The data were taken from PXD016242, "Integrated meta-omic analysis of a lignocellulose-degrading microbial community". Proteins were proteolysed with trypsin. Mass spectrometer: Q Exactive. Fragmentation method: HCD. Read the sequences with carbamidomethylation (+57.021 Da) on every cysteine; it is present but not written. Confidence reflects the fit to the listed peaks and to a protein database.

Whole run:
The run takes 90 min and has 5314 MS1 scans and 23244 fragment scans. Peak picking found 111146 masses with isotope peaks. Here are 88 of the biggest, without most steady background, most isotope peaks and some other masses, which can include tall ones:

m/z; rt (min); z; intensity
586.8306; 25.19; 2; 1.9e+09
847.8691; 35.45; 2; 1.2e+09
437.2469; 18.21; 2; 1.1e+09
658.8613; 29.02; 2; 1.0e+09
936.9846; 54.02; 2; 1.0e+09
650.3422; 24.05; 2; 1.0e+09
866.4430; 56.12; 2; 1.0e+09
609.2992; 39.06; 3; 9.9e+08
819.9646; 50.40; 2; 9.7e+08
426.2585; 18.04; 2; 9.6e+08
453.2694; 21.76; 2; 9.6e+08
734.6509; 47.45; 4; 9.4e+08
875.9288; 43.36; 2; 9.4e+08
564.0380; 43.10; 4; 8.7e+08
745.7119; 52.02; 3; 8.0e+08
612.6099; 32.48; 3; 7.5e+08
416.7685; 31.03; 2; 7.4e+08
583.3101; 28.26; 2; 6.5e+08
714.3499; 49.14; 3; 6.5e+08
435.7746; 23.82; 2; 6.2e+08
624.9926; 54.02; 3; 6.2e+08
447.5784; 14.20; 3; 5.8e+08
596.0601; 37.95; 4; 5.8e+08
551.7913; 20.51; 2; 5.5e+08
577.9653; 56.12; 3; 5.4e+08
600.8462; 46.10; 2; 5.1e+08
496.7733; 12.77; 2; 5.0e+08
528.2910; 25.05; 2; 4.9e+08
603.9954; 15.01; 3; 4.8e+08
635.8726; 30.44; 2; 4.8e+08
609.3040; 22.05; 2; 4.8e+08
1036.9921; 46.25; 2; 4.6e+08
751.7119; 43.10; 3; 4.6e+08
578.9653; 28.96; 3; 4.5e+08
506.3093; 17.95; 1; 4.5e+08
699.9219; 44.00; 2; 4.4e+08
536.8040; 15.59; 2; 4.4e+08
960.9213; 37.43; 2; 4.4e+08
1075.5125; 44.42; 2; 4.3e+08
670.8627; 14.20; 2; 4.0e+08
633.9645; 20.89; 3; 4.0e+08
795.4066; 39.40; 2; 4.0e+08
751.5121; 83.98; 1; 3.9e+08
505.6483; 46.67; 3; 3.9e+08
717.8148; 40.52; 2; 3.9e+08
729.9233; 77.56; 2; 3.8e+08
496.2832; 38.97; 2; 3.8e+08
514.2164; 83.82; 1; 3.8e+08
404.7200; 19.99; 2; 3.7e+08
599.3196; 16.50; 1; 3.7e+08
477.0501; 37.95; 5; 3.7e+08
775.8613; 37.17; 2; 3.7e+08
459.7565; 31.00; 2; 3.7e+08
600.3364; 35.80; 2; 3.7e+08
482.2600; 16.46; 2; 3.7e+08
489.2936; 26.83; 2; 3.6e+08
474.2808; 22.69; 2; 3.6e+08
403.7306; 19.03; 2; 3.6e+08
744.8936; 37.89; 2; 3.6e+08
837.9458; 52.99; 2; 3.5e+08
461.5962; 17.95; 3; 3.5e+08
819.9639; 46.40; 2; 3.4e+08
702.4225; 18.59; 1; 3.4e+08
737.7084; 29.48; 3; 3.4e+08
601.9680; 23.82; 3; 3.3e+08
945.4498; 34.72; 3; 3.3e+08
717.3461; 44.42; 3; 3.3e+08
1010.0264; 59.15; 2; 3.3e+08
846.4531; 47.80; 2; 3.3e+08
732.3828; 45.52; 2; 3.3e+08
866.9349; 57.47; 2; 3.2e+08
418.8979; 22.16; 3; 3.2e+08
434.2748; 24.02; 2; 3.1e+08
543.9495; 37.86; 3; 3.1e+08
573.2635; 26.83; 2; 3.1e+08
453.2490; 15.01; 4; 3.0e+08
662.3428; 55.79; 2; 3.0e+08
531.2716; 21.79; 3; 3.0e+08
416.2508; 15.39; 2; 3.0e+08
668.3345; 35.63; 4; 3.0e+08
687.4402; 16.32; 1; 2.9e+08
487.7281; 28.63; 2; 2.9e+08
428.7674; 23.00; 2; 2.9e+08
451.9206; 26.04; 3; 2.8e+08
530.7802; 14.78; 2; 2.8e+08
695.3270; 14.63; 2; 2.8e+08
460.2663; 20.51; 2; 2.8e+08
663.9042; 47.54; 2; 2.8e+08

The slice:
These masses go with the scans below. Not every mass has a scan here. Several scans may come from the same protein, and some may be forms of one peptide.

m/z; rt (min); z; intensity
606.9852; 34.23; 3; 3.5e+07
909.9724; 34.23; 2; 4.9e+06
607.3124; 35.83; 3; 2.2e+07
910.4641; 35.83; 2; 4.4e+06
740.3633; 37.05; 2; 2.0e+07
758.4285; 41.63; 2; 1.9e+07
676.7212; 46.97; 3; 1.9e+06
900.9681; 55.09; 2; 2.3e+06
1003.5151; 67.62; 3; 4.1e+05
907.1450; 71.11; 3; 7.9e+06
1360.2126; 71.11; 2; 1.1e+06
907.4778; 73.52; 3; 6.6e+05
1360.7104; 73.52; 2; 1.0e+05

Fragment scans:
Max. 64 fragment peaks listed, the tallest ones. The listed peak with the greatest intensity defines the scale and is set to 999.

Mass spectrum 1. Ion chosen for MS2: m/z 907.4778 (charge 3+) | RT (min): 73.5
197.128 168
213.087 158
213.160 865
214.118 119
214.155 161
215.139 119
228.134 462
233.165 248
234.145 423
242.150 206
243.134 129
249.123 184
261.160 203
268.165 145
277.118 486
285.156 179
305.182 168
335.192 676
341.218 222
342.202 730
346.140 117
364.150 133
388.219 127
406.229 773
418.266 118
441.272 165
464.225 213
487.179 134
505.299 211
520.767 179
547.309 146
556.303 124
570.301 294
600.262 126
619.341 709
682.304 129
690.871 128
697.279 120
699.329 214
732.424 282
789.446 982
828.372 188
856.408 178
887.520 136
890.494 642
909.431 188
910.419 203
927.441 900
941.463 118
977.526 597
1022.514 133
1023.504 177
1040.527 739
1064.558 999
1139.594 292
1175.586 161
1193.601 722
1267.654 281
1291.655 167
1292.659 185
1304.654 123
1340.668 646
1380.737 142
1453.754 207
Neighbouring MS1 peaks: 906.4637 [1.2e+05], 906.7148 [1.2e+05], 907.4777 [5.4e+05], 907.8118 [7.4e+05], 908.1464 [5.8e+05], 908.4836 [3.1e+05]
Ions assigned: 1064.558 = y11, 789.446 = y8, 927.441 = b9, 213.160 = b2, 406.229 = y4, 1040.527 = b10, 342.202 = b3, 1193.601 = y12, 619.341 = y6, 335.192 = y3, 1340.668 = y13, 890.494 = y9, 977.526 = y10, 277.118 = internal FE, 228.134 = internal VQ, 234.145 = y2, 1139.594 = b11, 732.424 = y7, 1267.654 = b12, 233.165 = internal LF-CO, 341.218 = internal LVQ, 505.299 = y5, 1453.754 = y14, 242.150 = internal QL, 261.160 = internal LF, 910.419 = b9-NH3, 909.431 = b9-H2O, 249.123 = internal FE-CO, 285.156 = internal GIN, 856.408 = b8, 1023.504 = b10-NH3, 441.272 = b4, 214.155 = internal QL-CO, 1175.586 = y12-H2O, 1380.737 = b13, 1022.514 = b10-H2O, 364.150 = internal FES, 243.134 = internal LE, 388.219 = y4-H2O, 556.303 = b5, 215.139 = internal LE-CO, 214.118 = internal NV, 346.140 = internal FES-H2O
Likeliest peptide: VLEVDGQ(deam)NALVQLFESSTGINVATSK (prob. 60%); VLEVDGQN(deam)ALVQLFESSTGINVATSK (prob. 40%)
Protein: V-type ATP synthase beta chain (atpB, A3DHP1, Acetivibrio thermocellus)

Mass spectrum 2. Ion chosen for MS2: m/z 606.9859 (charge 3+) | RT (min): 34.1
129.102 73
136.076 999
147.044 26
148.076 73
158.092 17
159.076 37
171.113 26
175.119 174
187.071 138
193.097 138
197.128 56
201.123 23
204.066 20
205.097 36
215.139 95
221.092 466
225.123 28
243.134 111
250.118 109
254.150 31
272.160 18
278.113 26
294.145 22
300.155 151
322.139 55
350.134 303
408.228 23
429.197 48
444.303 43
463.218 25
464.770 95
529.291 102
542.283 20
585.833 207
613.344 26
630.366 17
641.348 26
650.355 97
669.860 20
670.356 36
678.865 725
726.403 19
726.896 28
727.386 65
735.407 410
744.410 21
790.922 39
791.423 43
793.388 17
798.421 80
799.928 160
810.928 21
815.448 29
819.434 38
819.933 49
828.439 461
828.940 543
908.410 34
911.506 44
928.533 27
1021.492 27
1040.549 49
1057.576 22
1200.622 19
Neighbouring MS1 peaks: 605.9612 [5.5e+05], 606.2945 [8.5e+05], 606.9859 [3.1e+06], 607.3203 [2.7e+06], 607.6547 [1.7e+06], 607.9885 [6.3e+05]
Ions assigned: 136.076 = imm Y, 678.865 = y12 2+, 828.940 = y15 2+ isotope, 221.092 = b2, 828.439 = y15 2+, 735.407 = y13 2+, 350.134 = b3, 585.833 = y10 2+, 175.119 = y1, 799.928 = y14 2+, 300.155 = internal GEL, 193.097 = a2, 187.071 = internal GE, 243.134 = internal EL, 529.291 = y9 2+, 650.355 = y11 2+, 215.139 = internal EL-CO, 464.770 = y8 2+, 798.421 = y7-NH3, 727.386 = y6-NH3, 322.139 = a3, 819.933 = y15-NH3 2+, 1040.549 = y9-NH3, 429.197 = internal ELGE, 911.506 = y8-NH3, 791.423 = y14-H2O 2+ isotope, 444.303 = y3, 790.922 = y14-H2O 2+, 819.434 = y15-H2O 2+, 159.076 = internal GE-CO, 670.356 = y12-NH3 2+, 815.448 = y7, 726.896 = y13-NH3 2+, 225.123 = internal EL-H2O, 928.533 = y8, 641.348 = y11-H2O 2+, 171.113 = internal LG, 613.344 = y5-NH3, 463.218 = b4, 408.228 = y7 2+, 1057.576 = y9, 744.410 = y6, 669.860 = y12-H2O 2+, 726.403 = y6-H2O, 630.366 = y5, 158.092 = y1-NH3
Likeliest peptide: YGELGEIELANGEIRR (prob. 99%)
Protein: V-type ATP synthase beta chain (atpB, A3DHP1, Acetivibrio thermocellus)

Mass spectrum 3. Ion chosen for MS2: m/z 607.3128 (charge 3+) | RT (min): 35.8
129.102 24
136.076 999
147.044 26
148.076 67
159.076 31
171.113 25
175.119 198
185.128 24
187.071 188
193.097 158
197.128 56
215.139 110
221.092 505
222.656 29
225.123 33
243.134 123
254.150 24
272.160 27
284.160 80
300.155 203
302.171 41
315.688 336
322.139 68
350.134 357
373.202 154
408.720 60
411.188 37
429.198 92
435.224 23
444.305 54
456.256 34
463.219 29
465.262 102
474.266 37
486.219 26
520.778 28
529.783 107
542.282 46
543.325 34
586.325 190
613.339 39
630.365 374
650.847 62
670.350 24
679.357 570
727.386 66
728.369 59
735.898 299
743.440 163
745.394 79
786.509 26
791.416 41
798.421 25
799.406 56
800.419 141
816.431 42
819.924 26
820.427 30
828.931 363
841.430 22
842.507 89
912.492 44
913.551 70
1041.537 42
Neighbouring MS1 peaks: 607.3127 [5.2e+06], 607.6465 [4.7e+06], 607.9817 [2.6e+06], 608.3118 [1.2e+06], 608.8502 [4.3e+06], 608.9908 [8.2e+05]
Against scan 2, the neutral mass is about 0.98 Da heavier. The peaks in common include that scan's b2, b3, b4, y1, y3 and y5. Moved by the same mass, divided by the ion's charge: scan 2's y6 to 745.394, y7 to 816.431, y7 2+ to 408.720, y8 2+ to 465.262, y9 2+ to 529.783.
Ions assigned: 136.076 = imm Y, 679.357 = y12 2+, 221.092 = b2, 630.365 = y5, 828.931 = y15 2+, 350.134 = b3, 315.688 = y5 2+, 735.898 = y13 2+, 300.155 = internal GEL, 175.119 = y1, 586.325 = y10 2+, 187.071 = internal GE, 193.097 = a2, 373.202 = y6 2+, 800.419 = y14 2+, 243.134 = internal EL, 215.139 = internal EL-CO, 529.783 = y9 2+, 465.262 = y8 2+, 429.198 = internal ELGE, 745.394 = y6, 322.139 = a3, 727.386 = y6-H2O, 650.847 = y11 2+, 408.720 = y7 2+, 728.369 = y6-NH3, 799.406 = y7-NH3, 444.305 = y3, 912.492 = y8-NH3, 816.431 = y7, 1041.537 = y9-NH3, 791.416 = y14-H2O 2+, 613.339 = y5-NH3, 456.256 = y8-H2O 2+, 225.123 = internal EL-H2O, 159.076 = internal GE-CO, 820.427 = y15-H2O 2+ isotope, 463.219 = b4, 222.656 = y3 2+, 520.778 = y9-H2O 2+, 819.924 = y15-H2O 2+, 798.421 = y7-H2O, 171.113 = internal LG, 185.128 = internal LA, 670.350 = y12-H2O 2+, 435.224 = a4
Likeliest peptide: YGELGEIELAN(deam)GEIRR (prob. 99%)
Protein: V-type ATP synthase beta chain (atpB, A3DHP1, Acetivibrio thermocellus)

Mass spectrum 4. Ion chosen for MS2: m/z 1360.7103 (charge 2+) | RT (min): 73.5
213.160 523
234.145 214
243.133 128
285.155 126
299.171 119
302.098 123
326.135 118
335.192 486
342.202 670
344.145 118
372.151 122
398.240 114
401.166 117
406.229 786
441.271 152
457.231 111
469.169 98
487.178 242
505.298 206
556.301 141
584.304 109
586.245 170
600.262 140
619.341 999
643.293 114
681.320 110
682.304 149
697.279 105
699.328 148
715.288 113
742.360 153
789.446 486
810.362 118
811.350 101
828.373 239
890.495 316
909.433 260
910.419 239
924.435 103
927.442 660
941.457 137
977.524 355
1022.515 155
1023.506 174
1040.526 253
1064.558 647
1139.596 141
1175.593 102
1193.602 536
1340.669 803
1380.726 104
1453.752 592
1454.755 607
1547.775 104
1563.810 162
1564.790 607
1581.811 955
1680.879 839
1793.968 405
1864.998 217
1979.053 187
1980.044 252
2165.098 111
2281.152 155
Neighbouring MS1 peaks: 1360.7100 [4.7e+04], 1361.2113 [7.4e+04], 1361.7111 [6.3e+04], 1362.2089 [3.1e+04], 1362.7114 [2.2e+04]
Ions assigned: 619.341 = y6, 1581.811 = y15, 1680.879 = y16, 1340.669 = y13, 406.229 = y4, 342.202 = b3, 927.442 = b9, 1064.558 = y11, 1564.790 = y15-NH3, 1454.755 = y14 isotope, 1453.752 = y14, 1193.602 = y12, 213.160 = b2, 335.192 = y3, 789.446 = y8, 1793.968 = y17, 977.524 = y10, 890.495 = y9, 909.433 = b9-H2O, 1040.526 = b10, 1980.044 = y19 isotope, 910.419 = b9-NH3, 1864.998 = y18, 234.145 = y2, 505.298 = y5, 1979.053 = y19, 1023.506 = b10-NH3, 1563.810 = y15-H2O, 1022.515 = b10-H2O, 742.360 = b7, 441.271 = b4, 1139.596 = b11, 556.301 = b5, 243.133 = internal LE, 285.155 = internal GIN, 302.098 = internal DGQ(deam), 372.151 = internal GQ(deam)NA, 299.171 = internal NAL, 326.135 = internal EVD-H2O, 344.145 = internal EVD, 401.166 = internal EVDG, 398.240 = internal NALV, 2165.098 = y21, 457.231 = internal LEVD, 1380.726 = b13, 1175.593 = y12-H2O
Likeliest peptide: VLEVDGQ(deam)NALVQLFESSTGINVATSK (prob. 95%)
Protein: V-type ATP synthase beta chain (atpB, A3DHP1, Acetivibrio thermocellus)

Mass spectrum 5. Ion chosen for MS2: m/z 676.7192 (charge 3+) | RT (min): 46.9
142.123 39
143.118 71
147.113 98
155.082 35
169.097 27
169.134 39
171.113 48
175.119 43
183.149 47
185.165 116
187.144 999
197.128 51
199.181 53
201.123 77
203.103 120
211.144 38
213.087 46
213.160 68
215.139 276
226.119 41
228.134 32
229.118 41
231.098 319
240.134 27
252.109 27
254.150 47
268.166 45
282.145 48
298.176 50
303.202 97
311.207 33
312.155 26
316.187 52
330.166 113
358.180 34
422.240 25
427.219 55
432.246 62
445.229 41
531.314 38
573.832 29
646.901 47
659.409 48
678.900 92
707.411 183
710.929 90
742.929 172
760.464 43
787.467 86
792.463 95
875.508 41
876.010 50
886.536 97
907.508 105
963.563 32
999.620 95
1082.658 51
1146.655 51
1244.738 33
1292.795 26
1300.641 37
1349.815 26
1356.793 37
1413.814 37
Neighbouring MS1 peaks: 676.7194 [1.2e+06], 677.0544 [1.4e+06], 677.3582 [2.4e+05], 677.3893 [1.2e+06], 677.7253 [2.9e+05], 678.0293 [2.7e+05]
Ions assigned: 187.144 = a2, 231.098 = internal TE, 215.139 = b2, 707.411 = y13 2+, 742.929 = y14 2+, 203.103 = internal TE-CO, 185.165 = internal LV-CO, 330.166 = internal TEV, 907.508 = y17 2+, 147.113 = y1, 303.202 = y3, 886.536 = y8, 792.463 = y15 2+, 999.620 = y9, 678.900 = y12 2+, 710.929 = y14-CH4SO 2+, 787.467 = y7, 201.123 = internal EV-CO, 143.118 = internal VA-CO, 213.160 = internal LV, 432.246 = y4, 427.219 = b4-H2O, 316.187 = b3, 197.128 = b2-H2O, 1146.655 = y10, 1082.658 = y10-CH4SO, 298.176 = b3-H2O, 876.010 = y17-CH4SO 2+ isotope, 171.113 = internal VA, 659.409 = y6, 183.149 = internal PL-CO, 646.901 = y12-CH4SO 2+, 213.087 = internal TE-H2O, 268.166 = internal GPL, 760.464 = y15-CH4SO 2+, 229.118 = internal EV, 875.508 = y17-CH4SO 2+, 226.119 = internal AGP, 445.229 = b4, 211.144 = internal PL, 531.314 = y5, 1356.793 = y12, 1413.814 = y13, 155.082 = internal GP, 358.180 = internal PLM(ox), 228.134 = internal VQ, 573.832 = y10 2+, 1349.815 = y13-CH4SO, 1292.795 = y12-CH4SO, 312.155 = internal TEV-H2O
Likeliest peptide: TITEVAGPLM(ox)LVQKVEGVK (prob. 99%)
Protein: V-type ATP synthase beta chain (atpB, A3DHP1, Acetivibrio thermocellus)

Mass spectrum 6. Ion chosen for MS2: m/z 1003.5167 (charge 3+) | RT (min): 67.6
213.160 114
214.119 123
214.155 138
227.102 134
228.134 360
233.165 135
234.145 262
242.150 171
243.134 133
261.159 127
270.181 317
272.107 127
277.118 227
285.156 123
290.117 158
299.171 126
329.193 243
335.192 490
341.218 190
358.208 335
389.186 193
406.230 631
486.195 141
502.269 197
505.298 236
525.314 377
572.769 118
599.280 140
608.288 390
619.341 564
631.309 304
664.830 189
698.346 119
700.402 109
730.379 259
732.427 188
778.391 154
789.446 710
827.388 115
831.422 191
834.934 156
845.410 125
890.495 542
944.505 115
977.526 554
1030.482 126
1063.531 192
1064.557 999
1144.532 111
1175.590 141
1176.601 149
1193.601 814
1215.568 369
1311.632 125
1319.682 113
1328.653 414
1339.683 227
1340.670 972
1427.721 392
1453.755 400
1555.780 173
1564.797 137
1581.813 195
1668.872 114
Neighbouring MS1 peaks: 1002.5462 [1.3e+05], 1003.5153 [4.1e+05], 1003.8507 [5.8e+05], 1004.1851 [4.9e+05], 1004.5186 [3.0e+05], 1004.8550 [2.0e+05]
Ions assigned: none made
Likeliest peptide: unknown

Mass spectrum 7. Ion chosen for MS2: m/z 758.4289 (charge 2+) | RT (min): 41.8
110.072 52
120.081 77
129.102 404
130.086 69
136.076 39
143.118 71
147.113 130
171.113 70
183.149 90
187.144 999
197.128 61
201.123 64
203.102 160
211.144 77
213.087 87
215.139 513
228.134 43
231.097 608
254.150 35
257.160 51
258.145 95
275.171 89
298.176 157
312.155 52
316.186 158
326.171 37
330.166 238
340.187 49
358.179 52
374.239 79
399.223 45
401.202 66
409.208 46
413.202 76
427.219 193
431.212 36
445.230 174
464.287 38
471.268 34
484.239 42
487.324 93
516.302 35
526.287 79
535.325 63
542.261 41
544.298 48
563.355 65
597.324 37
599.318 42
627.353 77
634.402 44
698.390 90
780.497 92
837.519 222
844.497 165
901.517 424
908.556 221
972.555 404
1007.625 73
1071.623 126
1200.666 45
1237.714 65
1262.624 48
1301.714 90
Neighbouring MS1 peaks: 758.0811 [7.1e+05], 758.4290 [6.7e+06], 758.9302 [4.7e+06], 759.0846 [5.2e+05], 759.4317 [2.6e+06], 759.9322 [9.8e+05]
Relative to scan 5, the neutral mass is about 512.29 Da lighter. The peaks in common include scan 5's b2, b3, b4 and y1. Moved by the same mass: that scan's y7 to 275.171 (y2 here), y8 to 374.239 (y3 here), y9 to 487.324 (y4 here), y12 to 844.497 (y7 here), y13 to 901.517 (y8 here).
Ions assigned: 187.144 = a2, 231.097 = internal TE, 215.139 = b2, 901.517 = y8, 129.102 = y1-H2O, 972.555 = y9, 330.166 = internal TEV, 837.519 = y8-CH4SO, 908.556 = y9-CH4SO, 427.219 = b4-H2O, 445.230 = b4, 844.497 = y7, 203.102 = internal TE-CO, 316.186 = b3, 298.176 = b3-H2O, 147.113 = y1, 1071.623 = y10, 258.145 = y2-NH3, 487.324 = y4, 780.497 = y7-CH4SO, 183.149 = internal PL-CO, 1301.714 = y12, 698.390 = internal PLM(ox)LVQ, 275.171 = y2, 213.087 = internal TE-H2O, 526.287 = b5-H2O, 374.239 = y3, 211.144 = internal PL, 1007.625 = y10-CH4SO, 143.118 = internal VA-CO, 171.113 = internal VA, 130.086 = y1-NH3, 401.202 = internal TEVA, 1237.714 = y12-CH4SO, 197.128 = b2-H2O, 358.179 = internal PLM(ox), 312.155 = internal TEV-H2O, 257.160 = y2-H2O, 544.298 = b5, 1200.666 = y11, 228.134 = internal VQ, 597.324 = b6-H2O, 516.302 = a5
Likeliest peptide: TITEVAGPLM(ox)LVQK (prob. 99%)
Protein: V-type ATP synthase beta chain (atpB, A3DHP1, Acetivibrio thermocellus)

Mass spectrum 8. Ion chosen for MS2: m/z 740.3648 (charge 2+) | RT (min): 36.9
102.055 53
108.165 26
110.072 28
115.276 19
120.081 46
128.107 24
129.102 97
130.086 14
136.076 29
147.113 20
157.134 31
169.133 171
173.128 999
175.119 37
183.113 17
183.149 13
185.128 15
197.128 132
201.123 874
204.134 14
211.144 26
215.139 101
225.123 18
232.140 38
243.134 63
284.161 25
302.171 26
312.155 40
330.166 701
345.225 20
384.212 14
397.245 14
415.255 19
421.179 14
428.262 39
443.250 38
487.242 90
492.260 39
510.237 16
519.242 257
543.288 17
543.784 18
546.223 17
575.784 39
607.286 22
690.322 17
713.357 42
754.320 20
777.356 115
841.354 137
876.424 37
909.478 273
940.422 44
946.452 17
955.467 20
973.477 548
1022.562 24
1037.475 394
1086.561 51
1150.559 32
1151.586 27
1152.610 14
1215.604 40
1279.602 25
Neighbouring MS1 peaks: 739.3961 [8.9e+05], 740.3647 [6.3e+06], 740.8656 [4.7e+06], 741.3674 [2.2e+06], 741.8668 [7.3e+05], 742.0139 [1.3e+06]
Ions assigned: 173.128 = a2, 201.123 = b2, 330.166 = b3, 973.477 = y9-CH4SO, 1037.475 = y9, 519.242 = y9 2+, 169.133 = internal PV-CO, 841.354 = y7, 197.128 = internal PV, 777.356 = y7-CH4SO, 215.139 = internal IE-CO, 487.242 = y9-CH4SO 2+, 243.134 = internal IE, 102.055 = imm E, 1086.561 = y10-CH4SO, 940.422 = y8, 312.155 = b3-H2O, 1215.604 = y11-CH4SO, 575.784 = y10 2+, 428.262 = y4-CH4SO, 492.260 = y4, 443.250 = b4, 232.140 = y2, 876.424 = y8-CH4SO, 175.119 = y1, 1150.559 = y10, 302.171 = a3, 211.144 = internal LP, 284.161 = internal PVS, 1279.602 = y11, 607.286 = y5, 345.225 = y3, 754.320 = y6, 415.255 = a4, 225.123 = internal IE-H2O, 543.784 = y10-CH4SO 2+, 183.113 = b2-H2O, 690.322 = y6-CH4SO, 546.223 = internal PVSM(ox)D, 543.288 = y5-CH4SO, 510.237 = y9-H2O 2+, 397.245 = internal LPVS, 421.179 = y7 2+, 183.149 = internal LP-CO
Likeliest peptide: SIELPVSM(ox)DM(ox)LGR (prob. 99%)
Protein: V-type ATP synthase beta chain (atpB, A3DHP1, Acetivibrio thermocellus)

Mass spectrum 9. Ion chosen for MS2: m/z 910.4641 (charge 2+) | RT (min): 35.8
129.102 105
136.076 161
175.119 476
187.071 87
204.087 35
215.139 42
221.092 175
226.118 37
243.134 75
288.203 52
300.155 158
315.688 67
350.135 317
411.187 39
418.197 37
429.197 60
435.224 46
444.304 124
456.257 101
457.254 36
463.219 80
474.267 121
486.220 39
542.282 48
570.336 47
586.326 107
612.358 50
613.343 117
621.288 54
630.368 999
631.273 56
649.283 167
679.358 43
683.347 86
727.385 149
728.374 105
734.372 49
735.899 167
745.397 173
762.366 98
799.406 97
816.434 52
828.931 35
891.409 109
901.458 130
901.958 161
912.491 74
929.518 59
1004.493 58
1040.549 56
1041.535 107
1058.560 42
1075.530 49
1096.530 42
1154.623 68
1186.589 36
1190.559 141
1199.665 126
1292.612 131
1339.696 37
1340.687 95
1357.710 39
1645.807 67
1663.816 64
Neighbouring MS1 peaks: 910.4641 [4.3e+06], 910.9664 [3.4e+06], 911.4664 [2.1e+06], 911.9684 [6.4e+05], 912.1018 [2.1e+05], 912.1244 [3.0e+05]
Same neutral mass as scan 3, at another charge and at about the same time. Recurring here: that scan's y3, y5, y6, y7, y10 2+, y12 2+, y13 2+ and y15 2+.
Ions assigned: 630.368 = y5, 175.119 = y1, 350.135 = b3, 221.092 = b2, 745.397 = y6, 735.899 = y13 2+, 649.283 = b6, 136.076 = imm Y, 901.958 = prec-NH3 2+, 300.155 = internal GEL, 727.385 = y6-H2O, 1190.559 = b11, 901.458 = prec-H2O 2+, 444.304 = y3, 613.343 = y5-NH3, 891.409 = b8, 586.326 = y10 2+, 1041.535 = y9-NH3, 728.374 = y6-NH3, 456.257 = y8-H2O 2+, 762.366 = b7, 799.406 = y7-NH3, 1340.687 = y12-NH3, 187.071 = internal GE, 463.219 = b4, 243.134 = internal EL, 912.491 = y8-NH3, 1154.623 = y10-NH3, 1645.807 = b15, 429.197 = internal ELGE, 929.518 = y8, 1004.493 = b9, 631.273 = b6-H2O, 1040.549 = y9-H2O, 621.288 = a6, 816.434 = y7, 612.358 = y5-H2O, 1075.530 = b10, 734.372 = a7, 435.224 = a4, 679.358 = y12 2+, 1058.560 = y9, 215.139 = internal EL-CO, 1357.710 = y12, 1339.696 = y12-H2O, 828.931 = y15 2+
Likeliest peptide: YGELGEIELAN(deam)GEIRR (prob. 99%)
Protein: V-type ATP synthase beta chain (atpB, A3DHP1, Acetivibrio thermocellus)

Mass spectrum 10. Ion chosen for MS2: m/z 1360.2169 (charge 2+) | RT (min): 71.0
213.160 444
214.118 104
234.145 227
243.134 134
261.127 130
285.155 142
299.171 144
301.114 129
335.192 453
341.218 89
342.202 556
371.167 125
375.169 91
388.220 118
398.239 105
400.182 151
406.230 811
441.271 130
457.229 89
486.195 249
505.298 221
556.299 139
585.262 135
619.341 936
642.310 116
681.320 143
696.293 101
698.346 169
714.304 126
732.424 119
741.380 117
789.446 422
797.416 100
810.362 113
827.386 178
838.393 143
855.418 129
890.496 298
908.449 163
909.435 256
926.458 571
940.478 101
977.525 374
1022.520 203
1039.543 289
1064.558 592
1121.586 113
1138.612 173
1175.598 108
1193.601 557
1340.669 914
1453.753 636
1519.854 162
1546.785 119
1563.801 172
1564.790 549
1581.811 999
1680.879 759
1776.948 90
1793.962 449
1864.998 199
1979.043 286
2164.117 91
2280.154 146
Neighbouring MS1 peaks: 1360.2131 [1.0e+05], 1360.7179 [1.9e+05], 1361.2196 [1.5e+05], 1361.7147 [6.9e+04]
Relative to scan 4, this peptide measures about 0.99 Da lighter. The peaks in common include scan 4's y12, y13, y14, y15, y16, y17, y18 and y19. Moved by the same mass: scan 4's b7 to 741.380, b9 to 926.458, b10 to 1039.543, b11 to 1138.612, y21 to 2164.117.
Ions assigned: 1581.811 = y15, 619.341 = y6, 1340.669 = y13, 406.230 = y4, 1680.879 = y16, 1453.753 = y14, 1064.558 = y11, 926.458 = b9, 1193.601 = y12, 342.202 = b3, 1564.790 = y15-NH3, 335.192 = y3, 1793.962 = y17, 213.160 = b2, 789.446 = y8, 977.525 = y10, 890.496 = y9, 1039.543 = b10, 1979.043 = y19, 909.435 = b9-NH3, 234.145 = y2, 505.298 = y5, 1022.520 = b10-NH3, 1864.998 = y18, 1138.612 = b11, 1563.801 = y15-H2O, 908.449 = b9-H2O, 400.182 = internal VDGQ, 299.171 = internal NAL, 838.393 = b8-NH3, 285.155 = internal GIN, 556.299 = b5, 243.134 = internal LE, 441.271 = b4, 301.114 = internal DGQ, 855.418 = b8, 371.167 = internal GQNA, 732.424 = y7, 388.220 = y4-H2O, 741.380 = b7, 1121.586 = b11-NH3, 1175.598 = y12-H2O, 398.239 = internal NALV, 214.118 = internal NV, 2164.117 = y21, 1776.948 = y17-NH3, 341.218 = internal LVQ, 457.229 = internal LEVD
Likeliest peptide: VLEVDGQNALVQLFESSTGINVATSK (prob. 99%)
Protein: V-type ATP synthase beta chain (atpB, A3DHP1, Acetivibrio thermocellus)

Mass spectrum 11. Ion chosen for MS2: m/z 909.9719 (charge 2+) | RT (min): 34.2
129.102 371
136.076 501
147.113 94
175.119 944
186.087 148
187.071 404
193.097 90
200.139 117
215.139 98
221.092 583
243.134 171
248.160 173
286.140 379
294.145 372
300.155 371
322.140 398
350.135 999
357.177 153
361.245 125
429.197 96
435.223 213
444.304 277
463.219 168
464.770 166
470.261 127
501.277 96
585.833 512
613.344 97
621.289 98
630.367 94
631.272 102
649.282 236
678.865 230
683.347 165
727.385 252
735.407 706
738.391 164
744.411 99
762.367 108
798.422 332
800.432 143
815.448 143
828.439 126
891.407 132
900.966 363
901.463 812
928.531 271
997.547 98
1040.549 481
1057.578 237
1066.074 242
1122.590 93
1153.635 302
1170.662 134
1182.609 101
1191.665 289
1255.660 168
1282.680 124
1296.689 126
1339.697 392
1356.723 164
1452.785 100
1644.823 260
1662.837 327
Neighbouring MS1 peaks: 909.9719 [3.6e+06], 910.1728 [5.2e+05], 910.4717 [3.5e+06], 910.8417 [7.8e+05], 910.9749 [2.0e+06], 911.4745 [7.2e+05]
Same neutral mass as scan 2, in a different charge state and at about the same time. The peaks in common include scan 2's y7, y8, y8 2+, y9, y10 2+, y12 2+, y13 2+ and y15 2+.
Ions assigned: 350.135 = b3, 175.119 = y1, 901.463 = prec-NH3 2+, 735.407 = y13 2+, 221.092 = b2, 585.833 = y10 2+, 136.076 = imm Y, 1040.549 = y9-NH3, 187.071 = internal GE, 322.140 = a3, 1339.697 = y12-NH3, 300.155 = internal GEL, 900.966 = prec-H2O 2+, 798.422 = y7-NH3, 1153.635 = y10-NH3, 444.304 = y3, 928.531 = y8, 1644.823 = b15, 727.385 = y6-NH3, 1057.578 = y9, 649.282 = b6, 678.865 = y12 2+, 435.223 = a4, 243.134 = internal EL, 463.219 = b4, 464.770 = y8 2+, 1356.723 = y12, 357.177 = internal GELG, 186.087 = internal AN, 815.448 = y7, 1170.662 = y10, 891.407 = b8, 828.439 = y15 2+, 1282.680 = y11-NH3, 762.367 = b7, 631.272 = b6-H2O, 1452.785 = y13-NH3, 744.411 = y6, 215.139 = internal EL-CO, 621.289 = a6, 613.344 = y5-NH3, 429.197 = internal ELGE, 630.367 = y5, 193.097 = a2
Likeliest peptide: YGELGEIELANGEIRR (prob. 99%)
Protein: V-type ATP synthase beta chain (atpB, A3DHP1, Acetivibrio thermocellus)

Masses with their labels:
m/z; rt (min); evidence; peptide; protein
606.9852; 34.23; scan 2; YGELGEIELANGEIRR; atpB
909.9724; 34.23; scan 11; YGELGEIELANGEIRR; atpB
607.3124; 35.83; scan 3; YGELGEIELAN(deam)GEIRR; atpB
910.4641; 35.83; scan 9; YGELGEIELAN(deam)GEIRR; atpB
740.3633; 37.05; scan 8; SIELPVSM(ox)DM(ox)LGR; atpB
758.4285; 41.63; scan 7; TITEVAGPLM(ox)LVQK; atpB
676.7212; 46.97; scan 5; TITEVAGPLM(ox)LVQKVEGVK; atpB
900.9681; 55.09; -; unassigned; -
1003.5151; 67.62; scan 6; unassigned; -
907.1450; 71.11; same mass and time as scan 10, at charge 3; VLEVDGQNALVQLFESSTGINVATSK; atpB
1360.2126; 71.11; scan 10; VLEVDGQNALVQLFESSTGINVATSK; atpB
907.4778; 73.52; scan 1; VLEVDGQ(deam)NALVQLFESSTGINVATSK (site uncertain); atpB
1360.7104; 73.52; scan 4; VLEVDGQ(deam)NALVQLFESSTGINVATSK; atpB

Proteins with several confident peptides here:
- Scans 1, 2, 3, 4, 5, 7, 8, 9, 10 and 11: 5 peptides of V-type ATP synthase beta chain (atpB, A3DHP1, Acetivibrio thermocellus). These scans cover residues 7-41, 44-69 and 76-88 of its 460 residues.